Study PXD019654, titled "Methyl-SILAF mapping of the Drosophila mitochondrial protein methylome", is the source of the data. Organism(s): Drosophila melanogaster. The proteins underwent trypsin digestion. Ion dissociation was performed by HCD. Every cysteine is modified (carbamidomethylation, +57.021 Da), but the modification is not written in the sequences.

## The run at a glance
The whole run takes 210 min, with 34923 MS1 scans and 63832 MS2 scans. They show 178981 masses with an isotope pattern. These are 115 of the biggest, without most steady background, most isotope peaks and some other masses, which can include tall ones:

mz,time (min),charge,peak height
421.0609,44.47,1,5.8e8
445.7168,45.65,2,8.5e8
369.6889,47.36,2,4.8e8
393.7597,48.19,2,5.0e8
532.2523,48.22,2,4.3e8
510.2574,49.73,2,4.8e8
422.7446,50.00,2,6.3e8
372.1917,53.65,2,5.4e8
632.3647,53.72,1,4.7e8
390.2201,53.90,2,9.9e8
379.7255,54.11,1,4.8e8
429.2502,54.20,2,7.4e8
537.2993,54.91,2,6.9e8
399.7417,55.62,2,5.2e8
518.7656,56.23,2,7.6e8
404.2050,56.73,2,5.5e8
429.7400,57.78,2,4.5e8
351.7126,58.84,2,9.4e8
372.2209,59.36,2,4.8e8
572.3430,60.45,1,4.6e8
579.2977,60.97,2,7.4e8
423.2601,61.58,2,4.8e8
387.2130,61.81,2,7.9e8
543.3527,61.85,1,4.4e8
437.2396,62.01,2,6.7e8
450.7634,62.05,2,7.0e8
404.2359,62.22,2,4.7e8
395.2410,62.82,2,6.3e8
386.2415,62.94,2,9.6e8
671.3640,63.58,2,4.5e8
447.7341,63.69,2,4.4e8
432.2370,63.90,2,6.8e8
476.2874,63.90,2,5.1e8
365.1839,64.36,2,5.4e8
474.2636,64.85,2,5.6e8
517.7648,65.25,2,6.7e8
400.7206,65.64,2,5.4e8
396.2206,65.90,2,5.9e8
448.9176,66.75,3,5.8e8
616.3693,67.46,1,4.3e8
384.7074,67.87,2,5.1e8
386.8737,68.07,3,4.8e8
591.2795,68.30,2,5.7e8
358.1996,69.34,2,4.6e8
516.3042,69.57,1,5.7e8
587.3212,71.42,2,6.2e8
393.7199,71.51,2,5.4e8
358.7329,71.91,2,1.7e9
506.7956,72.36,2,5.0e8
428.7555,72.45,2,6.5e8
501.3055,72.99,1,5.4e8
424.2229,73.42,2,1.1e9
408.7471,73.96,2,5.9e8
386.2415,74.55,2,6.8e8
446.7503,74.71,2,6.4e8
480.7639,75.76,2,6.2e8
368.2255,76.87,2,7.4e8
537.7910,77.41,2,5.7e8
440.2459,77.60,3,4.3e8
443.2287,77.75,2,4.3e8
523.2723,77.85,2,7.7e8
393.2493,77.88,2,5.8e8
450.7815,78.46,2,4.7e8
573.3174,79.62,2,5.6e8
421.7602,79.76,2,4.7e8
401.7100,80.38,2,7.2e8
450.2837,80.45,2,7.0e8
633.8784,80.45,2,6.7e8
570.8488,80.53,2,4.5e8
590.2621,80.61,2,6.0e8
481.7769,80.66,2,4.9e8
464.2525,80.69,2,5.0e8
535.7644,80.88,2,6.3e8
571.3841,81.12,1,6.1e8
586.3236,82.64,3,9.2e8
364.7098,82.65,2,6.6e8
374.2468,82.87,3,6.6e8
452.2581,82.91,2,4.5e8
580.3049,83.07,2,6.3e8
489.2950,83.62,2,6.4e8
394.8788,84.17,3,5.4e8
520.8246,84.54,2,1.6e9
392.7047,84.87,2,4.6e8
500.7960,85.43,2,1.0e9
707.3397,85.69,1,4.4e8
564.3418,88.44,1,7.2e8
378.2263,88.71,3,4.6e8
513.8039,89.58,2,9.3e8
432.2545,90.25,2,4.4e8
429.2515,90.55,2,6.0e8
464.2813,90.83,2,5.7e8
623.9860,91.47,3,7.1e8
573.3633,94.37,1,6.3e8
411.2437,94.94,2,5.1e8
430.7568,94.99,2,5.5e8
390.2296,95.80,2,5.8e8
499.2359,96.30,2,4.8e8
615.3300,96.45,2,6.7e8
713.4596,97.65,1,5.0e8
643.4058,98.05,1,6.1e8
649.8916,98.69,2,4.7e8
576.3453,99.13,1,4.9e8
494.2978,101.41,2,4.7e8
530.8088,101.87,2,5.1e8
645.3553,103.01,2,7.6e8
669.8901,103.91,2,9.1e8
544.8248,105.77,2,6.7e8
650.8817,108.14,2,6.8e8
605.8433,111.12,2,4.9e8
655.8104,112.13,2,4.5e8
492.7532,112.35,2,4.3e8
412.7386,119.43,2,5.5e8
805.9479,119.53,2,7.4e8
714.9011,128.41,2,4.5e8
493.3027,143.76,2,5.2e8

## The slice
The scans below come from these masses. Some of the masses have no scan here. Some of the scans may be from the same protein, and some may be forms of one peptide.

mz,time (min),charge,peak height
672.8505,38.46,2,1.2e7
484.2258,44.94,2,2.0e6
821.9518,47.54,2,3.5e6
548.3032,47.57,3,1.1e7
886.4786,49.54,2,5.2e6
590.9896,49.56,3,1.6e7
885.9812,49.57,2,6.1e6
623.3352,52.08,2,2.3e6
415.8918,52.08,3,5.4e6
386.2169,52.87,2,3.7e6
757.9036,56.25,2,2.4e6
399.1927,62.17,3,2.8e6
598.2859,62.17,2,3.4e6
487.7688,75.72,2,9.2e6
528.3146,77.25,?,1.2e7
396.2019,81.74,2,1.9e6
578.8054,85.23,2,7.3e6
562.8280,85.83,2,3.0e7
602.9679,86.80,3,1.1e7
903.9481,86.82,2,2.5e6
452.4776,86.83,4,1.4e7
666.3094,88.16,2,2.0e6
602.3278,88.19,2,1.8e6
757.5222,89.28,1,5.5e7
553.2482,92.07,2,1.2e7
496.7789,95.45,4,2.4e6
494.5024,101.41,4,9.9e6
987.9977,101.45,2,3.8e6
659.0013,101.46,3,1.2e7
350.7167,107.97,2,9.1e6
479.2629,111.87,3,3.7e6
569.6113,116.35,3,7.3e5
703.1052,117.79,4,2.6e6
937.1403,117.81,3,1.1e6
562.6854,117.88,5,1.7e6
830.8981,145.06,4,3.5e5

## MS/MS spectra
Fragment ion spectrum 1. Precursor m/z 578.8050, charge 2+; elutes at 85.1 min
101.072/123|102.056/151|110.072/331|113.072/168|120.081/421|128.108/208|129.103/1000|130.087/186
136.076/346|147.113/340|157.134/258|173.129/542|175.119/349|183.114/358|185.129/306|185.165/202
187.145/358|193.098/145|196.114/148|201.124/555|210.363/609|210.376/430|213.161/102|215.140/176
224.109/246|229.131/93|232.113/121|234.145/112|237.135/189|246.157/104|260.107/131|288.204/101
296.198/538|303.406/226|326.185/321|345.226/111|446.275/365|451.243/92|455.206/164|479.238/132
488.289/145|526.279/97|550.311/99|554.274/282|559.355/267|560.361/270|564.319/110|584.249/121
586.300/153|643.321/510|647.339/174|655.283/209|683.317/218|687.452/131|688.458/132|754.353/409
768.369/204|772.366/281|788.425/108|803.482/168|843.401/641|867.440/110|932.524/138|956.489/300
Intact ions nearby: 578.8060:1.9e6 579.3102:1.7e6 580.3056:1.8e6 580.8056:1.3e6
Call: VTLAEGPYHVA
Estimated probability: 0.99
From: Dynamin-like GTPase OPA1, mitochondrial (opa1-like-RA, E8NH94)
Ion assignments: 102.056 (Imm-E), 110.072 (Imm-H), 136.076 (Imm-Y), 173.129 (a2+), 183.114 (b2-H2O+), 201.124 (b2+), 296.198 (b3-H2O+), 326.185 (y3+), 455.206 (internal GPYH), 586.300 (y5+), 643.321 (y6+), 754.353 (y7-H2O+), 772.366 (y7+), 843.401 (y8+), 956.489 (y9+)

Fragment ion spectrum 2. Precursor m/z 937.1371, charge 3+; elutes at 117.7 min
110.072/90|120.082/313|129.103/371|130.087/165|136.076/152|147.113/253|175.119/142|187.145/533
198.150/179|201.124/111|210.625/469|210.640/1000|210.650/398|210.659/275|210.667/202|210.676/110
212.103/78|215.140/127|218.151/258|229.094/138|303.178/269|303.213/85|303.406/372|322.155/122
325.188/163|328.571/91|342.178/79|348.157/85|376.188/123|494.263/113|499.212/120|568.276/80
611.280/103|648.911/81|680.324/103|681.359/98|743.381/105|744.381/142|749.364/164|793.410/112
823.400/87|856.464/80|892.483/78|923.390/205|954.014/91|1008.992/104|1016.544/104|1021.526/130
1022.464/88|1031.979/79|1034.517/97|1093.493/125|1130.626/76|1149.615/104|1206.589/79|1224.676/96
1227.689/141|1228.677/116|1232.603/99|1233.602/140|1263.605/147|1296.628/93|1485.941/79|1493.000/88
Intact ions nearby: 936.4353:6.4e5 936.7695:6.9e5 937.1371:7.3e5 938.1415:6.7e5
Call: WYETVREELGPHYKEVLGEFEAK
Estimated probability: 0.99
From: GH16740p (GstT4, Q8MRM0)
Ion assignments: 110.072 (Imm-H), 120.082 (Imm-F), 129.103 (y1-H2O+), 130.087 (y1-NH3+), 136.076 (Imm-Y), 147.113 (y1+), 201.124 (y2-NH3+), 218.151 (y2+), 322.155 (a2+), 348.157 (internal FEA), 494.263 (y4+), 680.324 (y6+), 749.364 (b12++), 793.410 (y7+), 892.483 (y8+), 1008.992 (b16++), 1021.526 (y9+), 1093.493 (b8+), 1149.615 (y10+), 1206.589 (b9+), 1263.605 (b10+), 1296.628 (b21++)

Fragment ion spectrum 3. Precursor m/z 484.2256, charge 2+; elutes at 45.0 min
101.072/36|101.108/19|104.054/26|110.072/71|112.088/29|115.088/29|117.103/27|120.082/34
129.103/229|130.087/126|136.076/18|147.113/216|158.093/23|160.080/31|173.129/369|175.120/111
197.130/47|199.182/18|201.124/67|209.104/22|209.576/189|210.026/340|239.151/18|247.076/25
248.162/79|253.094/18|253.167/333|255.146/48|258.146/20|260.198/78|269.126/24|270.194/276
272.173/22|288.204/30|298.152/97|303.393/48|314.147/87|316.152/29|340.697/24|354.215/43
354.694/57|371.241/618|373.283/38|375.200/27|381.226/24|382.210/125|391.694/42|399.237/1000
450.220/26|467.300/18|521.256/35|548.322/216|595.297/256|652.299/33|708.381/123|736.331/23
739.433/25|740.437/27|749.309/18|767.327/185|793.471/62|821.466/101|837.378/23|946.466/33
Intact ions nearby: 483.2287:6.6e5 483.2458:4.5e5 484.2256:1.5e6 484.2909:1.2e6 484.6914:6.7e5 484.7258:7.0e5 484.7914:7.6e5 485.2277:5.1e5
Call: TVDMASDTK
Estimated probability: 0.99
From: Dynamin-like GTPase OPA1, mitochondrial (opa1-like-RA, E8NH94)
Ion assignments: 101.108 (Imm-K), 104.054 (Imm-M), 129.103 (y1-H2O+), 130.087 (y1-NH3+), 147.113 (y1+), 173.129 (a2+), 201.124 (b2+), 248.162 (y2+), 316.152 (b3+), 450.220 (y4+), 521.256 (y5+), 652.299 (y6+), 749.309 (y7-H2O+), 767.327 (y7+)

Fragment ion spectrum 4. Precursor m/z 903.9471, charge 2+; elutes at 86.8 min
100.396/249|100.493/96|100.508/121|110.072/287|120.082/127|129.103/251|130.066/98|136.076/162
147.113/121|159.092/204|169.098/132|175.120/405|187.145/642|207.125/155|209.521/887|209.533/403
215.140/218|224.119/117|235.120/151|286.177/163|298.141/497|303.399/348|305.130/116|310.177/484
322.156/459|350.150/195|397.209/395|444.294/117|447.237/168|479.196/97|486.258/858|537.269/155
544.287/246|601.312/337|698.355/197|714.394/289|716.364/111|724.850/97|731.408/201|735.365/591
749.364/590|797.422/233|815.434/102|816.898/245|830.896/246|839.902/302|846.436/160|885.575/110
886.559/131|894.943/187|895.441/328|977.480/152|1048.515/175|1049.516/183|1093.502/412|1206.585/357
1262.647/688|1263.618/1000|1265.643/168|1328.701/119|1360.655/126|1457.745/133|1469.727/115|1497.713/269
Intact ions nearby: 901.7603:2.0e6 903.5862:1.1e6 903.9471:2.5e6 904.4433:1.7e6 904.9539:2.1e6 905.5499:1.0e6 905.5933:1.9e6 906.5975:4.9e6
Against scan 2, this peptide measures about 1002.51 Da lighter. Shared peaks include scan 2's b8+, b9+, b12++ and y1+.
Call: WYETVREELGPHYK
Estimated probability: 0.99
From: GH16740p (GstT4, Q8MRM0)
Ion assignments: 110.072 (Imm-H), 129.103 (y1-H2O+), 136.076 (Imm-Y), 147.113 (y1+), 159.092 (Imm-W), 310.177 (y2+), 322.156 (a2+), 350.150 (b2+), 397.209 (internal ELGP), 447.237 (y3+), 479.196 (b3+), 544.287 (y4+), 601.312 (y5+), 714.394 (y6+), 749.364 (b12++), 830.896 (b13++), 894.943 (p-H2O++), 895.441 (p-NH3++), 1093.502 (b8+), 1206.585 (b9+), 1328.701 (y11+), 1360.655 (b11+), 1457.745 (y12+), 1469.727 (a12+), 1497.713 (b12+)

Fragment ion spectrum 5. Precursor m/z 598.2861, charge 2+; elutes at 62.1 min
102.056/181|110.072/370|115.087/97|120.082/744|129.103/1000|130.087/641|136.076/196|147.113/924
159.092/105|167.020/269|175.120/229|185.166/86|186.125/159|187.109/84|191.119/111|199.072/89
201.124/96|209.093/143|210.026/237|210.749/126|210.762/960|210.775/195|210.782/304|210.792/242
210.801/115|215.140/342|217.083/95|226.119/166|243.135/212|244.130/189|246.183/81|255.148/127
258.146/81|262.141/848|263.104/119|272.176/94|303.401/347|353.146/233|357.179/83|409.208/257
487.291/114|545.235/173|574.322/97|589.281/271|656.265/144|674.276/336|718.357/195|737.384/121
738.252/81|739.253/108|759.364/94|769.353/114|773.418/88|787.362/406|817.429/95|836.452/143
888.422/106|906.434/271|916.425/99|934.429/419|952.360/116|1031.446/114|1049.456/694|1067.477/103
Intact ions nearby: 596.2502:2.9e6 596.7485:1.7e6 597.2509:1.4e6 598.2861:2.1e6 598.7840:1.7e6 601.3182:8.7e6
Call: ESGRDELFDK
Estimated probability: 0.99
From: Dynamin-like GTPase OPA1, mitochondrial (opa1-like-RA, E8NH94)
Ion assignments: 102.056 (a1+), 120.082 (Imm-F), 129.103 (y1-H2O+), 130.087 (y1-NH3+), 147.113 (y1+), 199.072 (b2-H2O+), 215.140 (internal EL-CO), 217.083 (b2+), 243.135 (internal EL), 244.130 (y2-H2O+), 262.141 (y2+), 263.104 (internal FD), 409.208 (y3+), 545.235 (b5+), 589.281 (p-H2O++), 656.265 (b6-H2O+), 674.276 (b6+), 759.364 (a7+), 769.353 (b7-H2O+), 787.362 (b7+), 906.434 (a8+), 916.425 (b8-H2O+), 934.429 (b8+), 1031.446 (b9-H2O+), 1049.456 (b9+)

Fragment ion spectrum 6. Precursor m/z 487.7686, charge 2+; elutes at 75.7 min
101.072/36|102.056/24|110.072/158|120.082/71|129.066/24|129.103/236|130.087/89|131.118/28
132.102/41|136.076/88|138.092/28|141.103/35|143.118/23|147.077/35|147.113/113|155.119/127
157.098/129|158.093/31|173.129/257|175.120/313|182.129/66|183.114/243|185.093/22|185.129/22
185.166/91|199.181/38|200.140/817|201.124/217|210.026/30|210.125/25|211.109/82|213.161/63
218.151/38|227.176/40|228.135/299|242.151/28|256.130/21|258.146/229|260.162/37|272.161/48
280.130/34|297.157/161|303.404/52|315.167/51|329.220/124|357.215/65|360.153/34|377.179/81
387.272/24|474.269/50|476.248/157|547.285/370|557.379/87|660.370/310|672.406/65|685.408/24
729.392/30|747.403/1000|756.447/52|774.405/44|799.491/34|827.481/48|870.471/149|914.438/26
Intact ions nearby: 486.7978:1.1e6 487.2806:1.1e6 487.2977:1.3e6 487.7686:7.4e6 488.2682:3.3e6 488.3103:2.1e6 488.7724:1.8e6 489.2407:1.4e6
Call: NLSLAVSDR
Estimated probability: 0.99
From: Dynamin-like GTPase OPA1, mitochondrial (opa1-like-RA, E8NH94)
Ion assignments: 158.093 (y1-NH3+), 173.129 (internal LS-CO), 175.120 (y1+), 183.114 (internal LS-H2O), 185.129 (internal LA), 200.140 (a2+), 201.124 (internal LS), 210.125 (b2-H2O+), 211.109 (b2-NH3+), 228.135 (b2+), 258.146 (internal AVS), 272.161 (internal SLA), 297.157 (b3-H2O+), 315.167 (b3+), 360.153 (y3-NH3+), 377.179 (y3+), 476.248 (y4+), 547.285 (y5+), 660.370 (y6+), 729.392 (y7-H2O+), 747.403 (y7+)

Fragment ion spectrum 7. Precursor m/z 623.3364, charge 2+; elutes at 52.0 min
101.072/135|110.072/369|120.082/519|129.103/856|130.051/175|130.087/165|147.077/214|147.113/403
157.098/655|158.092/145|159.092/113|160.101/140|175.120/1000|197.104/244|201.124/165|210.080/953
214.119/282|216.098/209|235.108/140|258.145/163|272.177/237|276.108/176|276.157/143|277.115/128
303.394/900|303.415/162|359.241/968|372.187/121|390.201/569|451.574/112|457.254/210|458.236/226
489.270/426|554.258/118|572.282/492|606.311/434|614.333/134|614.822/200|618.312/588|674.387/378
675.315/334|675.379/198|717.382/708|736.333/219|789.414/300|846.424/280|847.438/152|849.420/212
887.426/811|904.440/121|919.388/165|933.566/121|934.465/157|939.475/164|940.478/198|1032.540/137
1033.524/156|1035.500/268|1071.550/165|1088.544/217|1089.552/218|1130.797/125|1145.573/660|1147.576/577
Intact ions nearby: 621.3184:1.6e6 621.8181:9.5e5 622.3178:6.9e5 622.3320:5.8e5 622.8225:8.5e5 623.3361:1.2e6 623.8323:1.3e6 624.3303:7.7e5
Call: GRKDDSIDAIR
Estimated probability: 0.99
From: Dynamin-like GTPase OPA1, mitochondrial (opa1-like-RA, E8NH94)
Ion assignments: 158.092 (y1-NH3+), 175.120 (y1+), 197.104 (b2-NH3+), 359.241 (y3+), 457.254 (b4+), 572.282 (b5+), 614.333 (p-H2O++), 614.822 (p-NH3++), 674.387 (y6+), 789.414 (y7+), 887.426 (b8+), 904.440 (y8+), 1032.540 (y9+), 1071.550 (b10+)

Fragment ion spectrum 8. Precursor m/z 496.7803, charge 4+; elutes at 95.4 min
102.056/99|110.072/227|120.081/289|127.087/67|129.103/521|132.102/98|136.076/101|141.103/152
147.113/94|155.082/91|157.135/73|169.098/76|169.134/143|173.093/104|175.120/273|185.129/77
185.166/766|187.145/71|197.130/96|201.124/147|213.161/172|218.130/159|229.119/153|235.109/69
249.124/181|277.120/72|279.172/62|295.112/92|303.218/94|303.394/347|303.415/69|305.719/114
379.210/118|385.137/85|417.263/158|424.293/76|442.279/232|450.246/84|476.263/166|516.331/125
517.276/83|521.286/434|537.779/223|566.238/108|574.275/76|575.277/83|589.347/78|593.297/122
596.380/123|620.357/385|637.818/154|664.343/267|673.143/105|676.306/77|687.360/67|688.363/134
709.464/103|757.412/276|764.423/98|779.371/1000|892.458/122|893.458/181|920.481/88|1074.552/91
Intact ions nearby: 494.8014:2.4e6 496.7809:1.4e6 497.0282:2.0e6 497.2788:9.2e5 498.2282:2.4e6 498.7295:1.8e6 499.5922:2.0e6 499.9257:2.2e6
Call: APVKVTLAEGPYHVAQFR at M+1
Estimated probability: 0.99
From: Dynamin-like GTPase OPA1, mitochondrial (opa1-like-RA, E8NH94)
Ion assignments: 102.056 (Imm-E), 110.072 (Imm-H), 120.081 (Imm-F), 136.076 (Imm-Y), 141.103 (a2+), 169.098 (b2+), 175.120 (y1+), 379.210 (y6++), 424.293 (internal PVKV), 450.246 (y3+), 521.286 (y4+), 537.779 (y9++), 593.297 (y10-H2O++), 596.380 (b6+), 620.357 (y5+), 637.818 (y11++), 709.464 (b7+), 757.412 (y6+), 920.481 (y7+), 1074.552 (y9+)

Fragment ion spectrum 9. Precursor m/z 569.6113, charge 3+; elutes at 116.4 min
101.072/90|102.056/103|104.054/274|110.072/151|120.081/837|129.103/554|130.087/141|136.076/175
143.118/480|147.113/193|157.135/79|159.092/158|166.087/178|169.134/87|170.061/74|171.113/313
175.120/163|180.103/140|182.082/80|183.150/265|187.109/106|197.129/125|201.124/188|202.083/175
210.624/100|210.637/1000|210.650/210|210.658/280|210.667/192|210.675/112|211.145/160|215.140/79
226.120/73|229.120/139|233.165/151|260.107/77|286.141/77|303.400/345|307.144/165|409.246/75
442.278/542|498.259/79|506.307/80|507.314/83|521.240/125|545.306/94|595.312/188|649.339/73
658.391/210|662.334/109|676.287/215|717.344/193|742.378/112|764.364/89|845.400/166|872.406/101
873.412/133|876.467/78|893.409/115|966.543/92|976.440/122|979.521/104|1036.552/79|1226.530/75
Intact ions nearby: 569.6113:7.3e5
Call: SNVTDLVMQCDPLGR at M+2
Estimated probability: 0.90
From: Dynamin-like GTPase OPA1, mitochondrial (opa1-like-RA, E8NH94)
Ion assignments: 101.072 (Imm-Q), 104.054 (Imm-M), 175.120 (y1+), 202.083 (b2+), 442.278 (y4+), 717.344 (y6+), 845.400 (y7+), 976.440 (y8+)

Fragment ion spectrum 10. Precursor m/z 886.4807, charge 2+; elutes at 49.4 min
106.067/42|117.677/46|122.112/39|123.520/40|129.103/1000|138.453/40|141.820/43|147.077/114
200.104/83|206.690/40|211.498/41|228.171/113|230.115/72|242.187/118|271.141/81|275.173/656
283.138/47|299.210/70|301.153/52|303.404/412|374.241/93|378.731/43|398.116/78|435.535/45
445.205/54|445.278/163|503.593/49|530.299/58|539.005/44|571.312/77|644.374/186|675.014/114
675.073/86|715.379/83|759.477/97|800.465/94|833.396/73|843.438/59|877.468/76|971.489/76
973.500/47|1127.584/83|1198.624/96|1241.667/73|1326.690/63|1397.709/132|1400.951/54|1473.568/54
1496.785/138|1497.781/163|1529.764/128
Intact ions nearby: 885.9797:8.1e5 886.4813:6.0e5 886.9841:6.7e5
Call: LKGSGSGQQQGVAQAVKQ at M+1
Estimated probability: 0.99
From: GH16740p (GstT4, Q8MRM0)
Ion assignments: 147.077 (y1+), 200.104 (internal AQ), 228.171 (internal VK), 242.187 (b2+), 271.141 (internal AQA), 275.173 (y2+), 299.210 (b3+), 374.241 (y3+), 445.278 (y4+), 530.299 (b6+), 644.374 (y6+), 715.379 (b8+), 800.465 (y8+), 843.438 (b9+), 877.468 (p-NH3++), 971.489 (b10+), 1127.584 (b12+), 1198.624 (b13+), 1241.667 (y12+), 1326.690 (b14+), 1397.709 (b15+), 1496.785 (b16+), 1497.781 (b16+ isotope), 1529.764 (y16+)

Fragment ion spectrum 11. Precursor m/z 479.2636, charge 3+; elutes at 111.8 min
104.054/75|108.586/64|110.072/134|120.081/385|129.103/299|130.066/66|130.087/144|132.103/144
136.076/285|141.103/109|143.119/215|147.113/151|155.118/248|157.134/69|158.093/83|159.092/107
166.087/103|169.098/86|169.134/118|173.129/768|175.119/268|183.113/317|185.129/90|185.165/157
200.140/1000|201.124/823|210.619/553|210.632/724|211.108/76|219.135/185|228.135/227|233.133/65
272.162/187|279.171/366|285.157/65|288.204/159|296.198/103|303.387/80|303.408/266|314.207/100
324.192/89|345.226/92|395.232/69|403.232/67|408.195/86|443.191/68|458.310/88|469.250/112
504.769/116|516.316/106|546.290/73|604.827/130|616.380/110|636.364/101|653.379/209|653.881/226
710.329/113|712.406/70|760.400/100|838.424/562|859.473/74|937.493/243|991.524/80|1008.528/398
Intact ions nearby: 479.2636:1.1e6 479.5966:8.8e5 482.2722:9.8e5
Compared with scan 6, this peptide measures about 461.25 Da heavier. The peaks in common include scan 6's b2+. Moved by the same mass: scan 6's y1+ to 636.364 (y4+ here), y3+ to 838.424 (y6+ here), y4+ to 937.493 (y7+ here), y5+ to 1008.528 (y8+ here).
Call: NLSLAVSDRFWK
Estimated probability: 0.99
From: Dynamin-like GTPase OPA1, mitochondrial (opa1-like-RA, E8NH94)
Ion assignments: 120.081 (Imm-F), 129.103 (y1-H2O+), 130.087 (y1-NH3+), 147.113 (y1+), 159.092 (Imm-W), 200.140 (a2+), 211.108 (b2-NH3+), 228.135 (b2+), 272.162 (internal SLA), 296.198 (internal LSL-H2O), 314.207 (internal LSL), 469.250 (y7++), 504.769 (y8++), 604.827 (y10++), 636.364 (y4+), 838.424 (y6+), 937.493 (y7+), 1008.528 (y8+)

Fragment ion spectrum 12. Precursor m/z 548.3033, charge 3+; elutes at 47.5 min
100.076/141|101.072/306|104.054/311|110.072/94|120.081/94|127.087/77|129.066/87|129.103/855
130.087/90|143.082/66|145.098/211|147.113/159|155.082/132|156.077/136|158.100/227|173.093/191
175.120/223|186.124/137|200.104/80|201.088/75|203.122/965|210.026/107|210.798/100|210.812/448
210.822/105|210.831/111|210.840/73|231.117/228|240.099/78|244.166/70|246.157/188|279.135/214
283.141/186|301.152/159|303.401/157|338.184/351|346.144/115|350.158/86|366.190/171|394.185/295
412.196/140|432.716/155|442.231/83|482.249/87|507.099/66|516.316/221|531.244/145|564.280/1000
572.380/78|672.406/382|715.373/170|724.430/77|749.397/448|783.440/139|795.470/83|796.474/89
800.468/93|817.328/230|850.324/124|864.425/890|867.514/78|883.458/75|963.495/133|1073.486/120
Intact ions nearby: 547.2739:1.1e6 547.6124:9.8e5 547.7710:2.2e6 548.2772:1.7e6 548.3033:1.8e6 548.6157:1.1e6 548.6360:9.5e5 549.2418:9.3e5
Call: LKGSGSGQQQGVAQAVK
Estimated probability: 0.90
From: GH16740p (GstT4, Q8MRM0)
Ion assignments: 101.072 (Imm-Q), 129.103 (y1-H2O+), 130.087 (y1-NH3+), 147.113 (y1+), 516.316 (y5+), 672.406 (y7+), 715.373 (b8+), 783.440 (y8-NH3+), 800.468 (y8+)
Probably mixed in: MVDGKPEYR, charge 2, m/z 547.77; its peaks: 175.120 (y1+), 231.117 (b2+), 338.184 (y2+), 346.144 (b3+), 564.280 (y4+), 749.397 (y6+), 864.425 (y7+), 963.495 (y8+)

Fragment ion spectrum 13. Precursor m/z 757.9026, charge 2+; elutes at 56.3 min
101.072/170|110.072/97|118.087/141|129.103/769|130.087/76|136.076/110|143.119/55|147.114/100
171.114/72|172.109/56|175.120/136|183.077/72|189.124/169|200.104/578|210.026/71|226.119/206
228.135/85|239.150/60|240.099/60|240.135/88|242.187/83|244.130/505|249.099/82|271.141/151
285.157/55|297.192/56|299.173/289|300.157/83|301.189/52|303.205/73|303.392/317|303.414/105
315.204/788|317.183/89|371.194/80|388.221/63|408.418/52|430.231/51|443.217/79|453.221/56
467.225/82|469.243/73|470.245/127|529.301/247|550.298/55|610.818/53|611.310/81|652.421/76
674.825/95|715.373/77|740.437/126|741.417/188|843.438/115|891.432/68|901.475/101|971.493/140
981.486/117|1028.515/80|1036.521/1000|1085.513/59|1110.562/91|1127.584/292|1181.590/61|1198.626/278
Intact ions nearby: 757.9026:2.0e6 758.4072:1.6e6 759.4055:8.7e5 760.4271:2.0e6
Call: LKGSGSGQQQGVAQAV
Estimated probability: 0.99
From: GH16740p (GstT4, Q8MRM0)
Ion assignments: 101.072 (Imm-Q), 118.087 (y1+), 171.114 (y2-H2O+), 189.124 (y2+), 242.187 (b2+), 299.173 (y3-H2O+), 300.157 (y3-NH3+), 317.183 (y3+), 371.194 (y4-NH3+), 388.221 (y4+), 715.373 (b8+), 843.438 (b9+), 971.493 (b10+), 1028.515 (b11+), 1110.562 (b12-NH3+), 1127.584 (b12+), 1181.590 (b13-NH3+), 1198.626 (b13+)

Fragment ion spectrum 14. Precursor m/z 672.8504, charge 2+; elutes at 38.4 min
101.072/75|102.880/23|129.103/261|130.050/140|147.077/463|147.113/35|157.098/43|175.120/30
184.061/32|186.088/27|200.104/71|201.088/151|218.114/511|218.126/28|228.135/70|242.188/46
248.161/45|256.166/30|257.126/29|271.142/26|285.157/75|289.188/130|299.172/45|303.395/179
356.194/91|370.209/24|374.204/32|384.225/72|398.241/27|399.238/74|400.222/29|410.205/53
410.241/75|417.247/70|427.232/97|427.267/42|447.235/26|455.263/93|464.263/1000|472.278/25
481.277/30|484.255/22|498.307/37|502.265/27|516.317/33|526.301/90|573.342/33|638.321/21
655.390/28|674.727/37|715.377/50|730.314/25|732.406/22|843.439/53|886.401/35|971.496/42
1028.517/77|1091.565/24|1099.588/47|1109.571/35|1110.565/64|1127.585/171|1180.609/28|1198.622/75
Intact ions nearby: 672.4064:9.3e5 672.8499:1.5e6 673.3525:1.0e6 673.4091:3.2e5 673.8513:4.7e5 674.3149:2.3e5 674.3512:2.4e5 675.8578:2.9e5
Relative to scan 13, this peptide measures about 170.10 Da lighter. Recurring here: that scan's b2+, b8+, b9+, b10+, b11+, b12+ and b13+. Moved by the same mass: that scan's y3+ to 147.077 (y1+ here), y4+ to 218.114 (y2+ here).
Call: LKGSGSGQQQGVAQ
Estimated probability: 0.98
From: GH16740p (GstT4, Q8MRM0)
Ion assignments: 101.072 (Imm-Q), 130.050 (y1-NH3+), 147.077 (y1+), 200.104 (y2-H2O+), 201.088 (y2-NH3+), 218.114 (y2+), 228.135 (internal GVA), 242.188 (b2+), 285.157 (b7-H2O++), 299.172 (y3-H2O+), 356.194 (y4-H2O+), 374.204 (y4+), 502.265 (y5+), 715.377 (b8+), 843.439 (b9+), 971.496 (b10+), 1028.517 (b11+), 1099.588 (a12+), 1109.571 (b12-H2O+), 1110.565 (b12-NH3+), 1127.585 (b12+), 1180.609 (b13-H2O+), 1198.622 (b13+)

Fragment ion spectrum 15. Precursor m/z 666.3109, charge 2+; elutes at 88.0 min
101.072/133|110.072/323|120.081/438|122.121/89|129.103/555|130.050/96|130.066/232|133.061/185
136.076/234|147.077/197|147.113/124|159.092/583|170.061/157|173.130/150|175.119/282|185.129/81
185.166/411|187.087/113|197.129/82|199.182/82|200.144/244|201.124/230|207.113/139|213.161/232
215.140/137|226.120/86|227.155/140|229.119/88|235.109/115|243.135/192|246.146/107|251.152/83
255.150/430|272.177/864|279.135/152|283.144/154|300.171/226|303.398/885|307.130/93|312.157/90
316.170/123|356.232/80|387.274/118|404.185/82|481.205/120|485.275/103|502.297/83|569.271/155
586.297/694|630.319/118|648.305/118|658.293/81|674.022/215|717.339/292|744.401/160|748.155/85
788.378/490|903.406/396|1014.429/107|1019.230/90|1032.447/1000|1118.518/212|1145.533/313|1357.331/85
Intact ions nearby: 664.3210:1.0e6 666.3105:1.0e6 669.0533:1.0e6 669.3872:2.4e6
Call: WLEDAMPQGER
Estimated probability: 0.99
From: Dynamin-like GTPase OPA1, mitochondrial (opa1-like-RA, E8NH94)
Ion assignments: 101.072 (Imm-Q), 159.092 (Imm-W), 175.119 (y1+), 272.177 (a2+), 283.144 (internal PQG), 300.171 (b2+), 569.271 (y5-NH3+), 586.297 (y5+), 717.339 (y6+), 788.378 (y7+), 903.406 (y8+), 1014.429 (y9-H2O+), 1032.447 (y9+), 1145.533 (y10+)

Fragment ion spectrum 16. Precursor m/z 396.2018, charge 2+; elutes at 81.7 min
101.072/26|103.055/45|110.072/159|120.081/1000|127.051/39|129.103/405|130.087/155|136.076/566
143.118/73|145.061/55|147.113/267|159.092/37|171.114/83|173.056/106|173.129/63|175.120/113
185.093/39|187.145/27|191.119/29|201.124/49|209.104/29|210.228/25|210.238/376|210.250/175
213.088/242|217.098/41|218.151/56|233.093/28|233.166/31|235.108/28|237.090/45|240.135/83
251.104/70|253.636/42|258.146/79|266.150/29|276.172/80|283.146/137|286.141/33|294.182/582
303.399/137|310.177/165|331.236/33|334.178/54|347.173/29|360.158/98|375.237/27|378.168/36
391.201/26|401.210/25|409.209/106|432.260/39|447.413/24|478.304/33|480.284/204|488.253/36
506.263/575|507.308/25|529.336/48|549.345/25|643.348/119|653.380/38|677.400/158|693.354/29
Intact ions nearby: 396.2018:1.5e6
Call: DGLPDFK
Estimated probability: 0.85
From: Dynamin-like GTPase OPA1, mitochondrial (opa1-like-RA, E8NH94)
Ion assignments: 120.081 (Imm-F), 129.103 (y1-H2O+), 130.087 (y1-NH3+), 143.118 (internal GL-CO), 145.061 (a2+), 147.113 (y1+), 171.114 (internal GL), 173.056 (b2+), 185.093 (internal PD-CO), 213.088 (internal PD), 253.636 (y4++), 258.146 (a3+), 276.172 (y2-H2O+), 286.141 (b3+), 294.182 (y2+), 310.177 (y5++), 360.158 (internal PDF), 391.201 (y3-H2O+), 409.209 (y3+), 488.253 (y4-H2O+), 506.263 (y4+)

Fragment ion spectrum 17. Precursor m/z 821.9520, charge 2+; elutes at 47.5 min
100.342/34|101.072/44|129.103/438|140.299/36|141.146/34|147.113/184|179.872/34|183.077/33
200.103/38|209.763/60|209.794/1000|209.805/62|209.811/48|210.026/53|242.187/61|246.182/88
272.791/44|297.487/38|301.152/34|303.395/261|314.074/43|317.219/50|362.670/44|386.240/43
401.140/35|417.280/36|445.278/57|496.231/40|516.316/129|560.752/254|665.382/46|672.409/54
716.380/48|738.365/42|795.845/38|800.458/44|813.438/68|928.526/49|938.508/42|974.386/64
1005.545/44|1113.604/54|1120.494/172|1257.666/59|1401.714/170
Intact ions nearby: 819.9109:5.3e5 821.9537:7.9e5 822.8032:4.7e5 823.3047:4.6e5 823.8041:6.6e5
The same neutral mass as scan 12, at another charge and at about the same time. Recurring here: that scan's y1+, y5+, y7+ and y8+.
Call: LKGSGSGQQQGVAQAVK
Estimated probability: 0.99
From: GH16740p (GstT4, Q8MRM0)
Ion assignments: 101.072 (Imm-Q), 129.103 (y1-H2O+), 147.113 (y1+), 242.187 (b2+), 246.182 (y2+), 317.219 (y3+), 386.240 (b4+), 445.278 (y4+), 516.316 (y5+), 672.409 (y7+), 800.458 (y8+), 813.438 (p-NH3++), 928.526 (y9+), 1113.604 (y11+), 1257.666 (y13+), 1401.714 (y15+)

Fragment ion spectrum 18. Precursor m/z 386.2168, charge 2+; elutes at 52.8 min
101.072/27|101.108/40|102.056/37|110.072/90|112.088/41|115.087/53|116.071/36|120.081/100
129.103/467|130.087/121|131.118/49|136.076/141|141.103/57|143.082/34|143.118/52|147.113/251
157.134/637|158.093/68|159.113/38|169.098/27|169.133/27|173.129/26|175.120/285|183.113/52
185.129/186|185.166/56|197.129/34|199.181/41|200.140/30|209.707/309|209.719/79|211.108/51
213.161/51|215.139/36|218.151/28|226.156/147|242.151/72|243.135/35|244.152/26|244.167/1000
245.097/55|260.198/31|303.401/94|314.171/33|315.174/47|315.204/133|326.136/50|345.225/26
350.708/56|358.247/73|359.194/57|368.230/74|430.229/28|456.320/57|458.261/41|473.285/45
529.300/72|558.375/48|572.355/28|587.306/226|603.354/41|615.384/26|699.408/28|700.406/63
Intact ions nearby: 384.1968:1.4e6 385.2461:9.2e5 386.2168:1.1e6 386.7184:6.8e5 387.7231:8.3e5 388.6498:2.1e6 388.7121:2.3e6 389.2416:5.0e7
Call: AIEVDPK
Estimated probability: 0.98
From: Dynamin-like GTPase OPA1, mitochondrial (opa1-like-RA, E8NH94)
Ion assignments: 101.108 (Imm-K), 102.056 (Imm-E), 129.103 (y1-H2O+), 130.087 (y1-NH3+), 147.113 (y1+), 157.134 (a2+), 185.129 (b2+), 215.139 (internal IE-CO), 226.156 (y2-H2O+), 243.135 (internal IE), 244.167 (y2+), 314.171 (b3+), 359.194 (y3+), 458.261 (y4+), 587.306 (y5+)

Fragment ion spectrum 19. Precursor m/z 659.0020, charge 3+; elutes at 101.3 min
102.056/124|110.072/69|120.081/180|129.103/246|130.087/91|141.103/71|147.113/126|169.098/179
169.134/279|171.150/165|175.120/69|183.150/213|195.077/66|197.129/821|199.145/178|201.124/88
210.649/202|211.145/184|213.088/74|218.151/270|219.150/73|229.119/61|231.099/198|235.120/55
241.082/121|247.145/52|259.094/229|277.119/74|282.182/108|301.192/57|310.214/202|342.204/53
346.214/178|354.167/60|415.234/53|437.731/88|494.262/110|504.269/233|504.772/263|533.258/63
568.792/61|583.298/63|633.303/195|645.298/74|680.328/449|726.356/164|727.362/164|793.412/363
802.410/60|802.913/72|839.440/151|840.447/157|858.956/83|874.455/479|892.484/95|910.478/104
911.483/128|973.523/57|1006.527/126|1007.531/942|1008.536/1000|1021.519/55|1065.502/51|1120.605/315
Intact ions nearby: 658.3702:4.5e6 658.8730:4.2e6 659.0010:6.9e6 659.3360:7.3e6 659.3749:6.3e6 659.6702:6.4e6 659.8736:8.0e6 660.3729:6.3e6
Against scan 2, the neutral mass is about 834.41 Da lighter. Recurring here: that scan's y1+, y2+, y4+, y6+, y7+, y8+ and y9+. Shifted by that mass: scan 2's b8+ to 259.094 (b2+ here).
Call: EELGPHYKEVLGEFEAK
Estimated probability: 0.99
From: GH16740p (GstT4, Q8MRM0)
Ion assignments: 102.056 (a1+), 110.072 (Imm-H), 120.081 (Imm-F), 129.103 (y1-H2O+), 130.087 (y1-NH3+), 147.113 (y1+), 201.124 (y2-NH3+), 218.151 (y2+), 231.099 (a2+), 241.082 (b2-H2O+), 259.094 (b2+), 342.204 (internal EVL), 354.167 (b3-H2O+), 494.262 (y4+), 533.258 (b9-H2O++), 645.298 (b6-H2O+), 680.328 (y6+), 793.412 (y7+), 802.410 (y14++), 802.913 (y14++ isotope), 858.956 (y15++), 892.484 (y8+), 1021.519 (y9+), 1065.502 (b9-H2O+)

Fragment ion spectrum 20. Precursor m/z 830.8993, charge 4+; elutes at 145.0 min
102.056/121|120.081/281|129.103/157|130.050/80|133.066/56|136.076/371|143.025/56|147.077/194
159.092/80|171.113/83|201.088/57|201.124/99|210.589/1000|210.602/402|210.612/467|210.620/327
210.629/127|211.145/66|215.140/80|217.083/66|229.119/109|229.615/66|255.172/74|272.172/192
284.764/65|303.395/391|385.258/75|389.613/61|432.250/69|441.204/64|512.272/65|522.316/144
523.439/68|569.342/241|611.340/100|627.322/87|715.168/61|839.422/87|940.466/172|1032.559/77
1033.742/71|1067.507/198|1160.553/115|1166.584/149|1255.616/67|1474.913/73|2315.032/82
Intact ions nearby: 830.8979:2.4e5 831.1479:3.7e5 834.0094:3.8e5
Call: KSLIDMYSEVLDELSGYDTGYTMADHLPR at M+1
Estimated probability: 0.90
From: Dynamin-like GTPase OPA1, mitochondrial (opa1-like-RA, E8NH94)
Ion assignments: 102.056 (Imm-E), 136.076 (Imm-Y), 272.172 (y2+), 385.258 (y3+), 522.316 (y4+), 839.422 (y7+), 940.466 (y8+), 1067.507 (b9+), 1160.553 (y10+), 1166.584 (b10+)

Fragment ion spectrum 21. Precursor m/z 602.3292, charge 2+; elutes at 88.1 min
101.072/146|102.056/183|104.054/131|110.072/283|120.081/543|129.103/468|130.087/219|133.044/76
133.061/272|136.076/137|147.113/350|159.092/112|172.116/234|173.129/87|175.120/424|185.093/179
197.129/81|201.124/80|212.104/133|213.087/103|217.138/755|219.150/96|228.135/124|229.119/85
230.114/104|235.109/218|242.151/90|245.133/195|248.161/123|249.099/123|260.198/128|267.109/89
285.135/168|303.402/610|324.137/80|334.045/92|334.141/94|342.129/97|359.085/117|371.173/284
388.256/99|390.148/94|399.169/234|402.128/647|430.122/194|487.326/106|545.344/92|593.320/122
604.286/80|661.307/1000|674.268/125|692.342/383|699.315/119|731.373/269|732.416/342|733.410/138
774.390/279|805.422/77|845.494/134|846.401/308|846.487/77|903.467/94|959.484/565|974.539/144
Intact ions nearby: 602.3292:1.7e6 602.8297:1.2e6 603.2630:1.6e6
Call: QTEIMNVQIK
Estimated probability: 0.99
From: Dynamin-like GTPase OPA1, mitochondrial (opa1-like-RA, E8NH94)
Ion assignments: 101.072 (a1+), 102.056 (Imm-E), 104.054 (Imm-M), 129.103 (y1-H2O+), 130.087 (y1-NH3+), 147.113 (y1+), 212.104 (b2-H2O+), 213.087 (b2-NH3+), 230.114 (b2+), 260.198 (y2+), 342.129 (b3-NH3+), 388.256 (y3+), 487.326 (y4+), 593.320 (p-H2O++), 699.315 (b6-H2O+), 732.416 (y6+), 845.494 (y7+), 974.539 (y8+)

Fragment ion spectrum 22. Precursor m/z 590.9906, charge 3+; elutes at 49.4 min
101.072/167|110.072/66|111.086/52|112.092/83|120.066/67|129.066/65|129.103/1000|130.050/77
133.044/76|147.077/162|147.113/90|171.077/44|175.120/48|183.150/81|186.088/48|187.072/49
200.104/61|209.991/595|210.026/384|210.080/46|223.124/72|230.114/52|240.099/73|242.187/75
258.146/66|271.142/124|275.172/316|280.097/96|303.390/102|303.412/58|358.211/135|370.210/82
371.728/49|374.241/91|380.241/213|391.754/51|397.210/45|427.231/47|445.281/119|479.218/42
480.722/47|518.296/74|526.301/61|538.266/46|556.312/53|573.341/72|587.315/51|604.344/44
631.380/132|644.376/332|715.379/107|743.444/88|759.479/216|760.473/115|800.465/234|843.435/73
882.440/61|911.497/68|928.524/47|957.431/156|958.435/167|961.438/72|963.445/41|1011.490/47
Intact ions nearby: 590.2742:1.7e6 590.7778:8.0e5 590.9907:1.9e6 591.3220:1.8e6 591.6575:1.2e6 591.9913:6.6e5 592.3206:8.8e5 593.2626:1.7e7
Against scan 17, this peptide measures about 128.06 Da heavier. Recurring here: scan 17's b2+. Moved by the same mass: scan 17's y1+ to 275.172 (y2+ here), y2+ to 374.241 (y3+ here), y3+ to 445.281 (y4+ here), y4+ to 573.341 (y5+ here), y5+ to 644.376 (y6+ here).
Call: LKGSGSGQQQGVAQAVKQ
Estimated probability: 0.99
From: GH16740p (GstT4, Q8MRM0)
Ion assignments: 101.072 (Imm-Q), 129.066 (y1-H2O+), 130.050 (y1-NH3+), 147.077 (y1+), 242.187 (b2+), 258.146 (y2-NH3+), 271.142 (internal AQA), 275.172 (y2+), 370.210 (internal VAQA), 374.241 (y3+), 445.281 (y4+), 556.312 (y5-NH3+), 573.341 (y5+), 587.315 (b7+), 644.376 (y6+), 715.379 (b8+), 743.444 (y7+), 800.465 (y8+), 843.435 (b9+), 911.497 (y9-NH3+), 928.524 (y9+), 1011.490 (b11-NH3+)

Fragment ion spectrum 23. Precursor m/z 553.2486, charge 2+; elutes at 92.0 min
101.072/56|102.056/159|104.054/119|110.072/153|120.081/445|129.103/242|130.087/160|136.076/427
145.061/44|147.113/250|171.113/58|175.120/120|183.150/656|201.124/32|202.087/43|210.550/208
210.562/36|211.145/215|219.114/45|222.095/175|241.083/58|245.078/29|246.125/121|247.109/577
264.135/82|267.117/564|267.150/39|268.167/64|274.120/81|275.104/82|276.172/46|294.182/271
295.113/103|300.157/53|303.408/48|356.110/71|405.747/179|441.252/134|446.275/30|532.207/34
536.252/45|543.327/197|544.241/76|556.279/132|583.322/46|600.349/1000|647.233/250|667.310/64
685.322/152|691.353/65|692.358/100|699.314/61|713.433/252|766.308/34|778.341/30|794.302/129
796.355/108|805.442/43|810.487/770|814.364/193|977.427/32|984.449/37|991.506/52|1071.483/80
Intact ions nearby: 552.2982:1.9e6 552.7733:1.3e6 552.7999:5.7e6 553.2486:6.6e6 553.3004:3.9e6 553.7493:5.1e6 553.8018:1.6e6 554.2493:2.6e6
Call: QYEEDFFK
Estimated probability: 0.99
From: Dynamin-like GTPase OPA1, mitochondrial (opa1-like-RA, E8NH94)
Ion assignments: 101.072 (a1+), 102.056 (Imm-E), 120.081 (Imm-F), 129.103 (y1-H2O+), 130.087 (y1-NH3+), 136.076 (Imm-Y), 147.113 (y1+), 264.135 (a2+), 274.120 (b2-H2O+), 275.104 (b2-NH3+), 276.172 (y2-H2O+), 294.182 (y2+), 441.252 (y3+), 532.207 (b4-H2O+), 544.241 (p-H2O++), 556.279 (y4+), 647.233 (b5-H2O+), 667.310 (y5-H2O+), 685.322 (y5+), 794.302 (b6-H2O+), 796.355 (y6-H2O+), 814.364 (y6+), 977.427 (y7+)
Probably mixed in: ISGASEKDIVHSGLDYTMER, charge 4, m/z 552.77; its peaks: 175.120 (y1+), 201.124 (b2+), 536.252 (y4+), 699.314 (y5+), 984.449 (y8+), 1071.483 (y9+)

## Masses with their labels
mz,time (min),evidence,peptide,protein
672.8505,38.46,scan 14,LKGSGSGQQQGVAQ,GstT4
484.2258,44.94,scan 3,TVDMASDTK,opa1-like-RA
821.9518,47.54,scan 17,LKGSGSGQQQGVAQAVK,GstT4
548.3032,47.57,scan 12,LKGSGSGQQQGVAQAVK,GstT4
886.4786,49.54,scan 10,LKGSGSGQQQGVAQAVKQ at M+1,GstT4
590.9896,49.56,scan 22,LKGSGSGQQQGVAQAVKQ,GstT4
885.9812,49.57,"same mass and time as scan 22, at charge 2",LKGSGSGQQQGVAQAVKQ,GstT4
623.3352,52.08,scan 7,GRKDDSIDAIR,opa1-like-RA
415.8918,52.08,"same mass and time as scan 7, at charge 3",GRKDDSIDAIR,opa1-like-RA
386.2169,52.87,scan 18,AIEVDPK,opa1-like-RA
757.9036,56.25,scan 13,LKGSGSGQQQGVAQAV,GstT4
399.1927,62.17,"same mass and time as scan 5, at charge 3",ESGRDELFDK,opa1-like-RA
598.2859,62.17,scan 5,ESGRDELFDK,opa1-like-RA
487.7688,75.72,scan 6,NLSLAVSDR,opa1-like-RA
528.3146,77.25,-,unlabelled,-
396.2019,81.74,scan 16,DGLPDFK,opa1-like-RA
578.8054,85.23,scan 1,VTLAEGPYHVA,opa1-like-RA
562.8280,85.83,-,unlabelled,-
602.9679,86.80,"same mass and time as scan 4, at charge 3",WYETVREELGPHYK,GstT4
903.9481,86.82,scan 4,WYETVREELGPHYK,GstT4
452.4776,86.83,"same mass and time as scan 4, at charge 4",WYETVREELGPHYK,GstT4
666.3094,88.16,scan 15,WLEDAMPQGER,opa1-like-RA
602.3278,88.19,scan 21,QTEIMNVQIK,opa1-like-RA
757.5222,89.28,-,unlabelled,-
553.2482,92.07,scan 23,QYEEDFFK,opa1-like-RA
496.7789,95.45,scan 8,APVKVTLAEGPYHVAQFR at M+1,opa1-like-RA
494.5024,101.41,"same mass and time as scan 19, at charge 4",EELGPHYKEVLGEFEAK,GstT4
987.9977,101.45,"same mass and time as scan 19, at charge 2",EELGPHYKEVLGEFEAK,GstT4
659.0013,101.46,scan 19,EELGPHYKEVLGEFEAK,GstT4
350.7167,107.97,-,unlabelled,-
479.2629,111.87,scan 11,NLSLAVSDRFWK,opa1-like-RA
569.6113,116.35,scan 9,SNVTDLVMQCDPLGR at M+2,opa1-like-RA
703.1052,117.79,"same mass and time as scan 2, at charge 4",WYETVREELGPHYKEVLGEFEAK,GstT4
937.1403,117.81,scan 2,WYETVREELGPHYKEVLGEFEAK,GstT4
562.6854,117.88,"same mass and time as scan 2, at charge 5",WYETVREELGPHYKEVLGEFEAK,GstT4
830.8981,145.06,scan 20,KSLIDMYSEVLDELSGYDTGYTMADHLPR at M+1,opa1-like-RA

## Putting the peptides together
- Scans 1, 3, 5, 6, 7, 8, 9, 11, 15, 16, 18, 20, 21 and 23: 14 peptides of Dynamin-like GTPase OPA1, mitochondrial (opa1-like-RA, E8NH94). These scans cover residues 116-133, 151-157, 229-238, 273-301, 336-353, 418-426, 457-471, 516-534, 554-565 and 598-607 of its 969 residues.
- Scans 2, 4, 10, 12, 13, 14, 17, 19 and 22: 7 peptides of GH16740p (GstT4, Q8MRM0). These scans cover residues 197-237 of its 237 residues.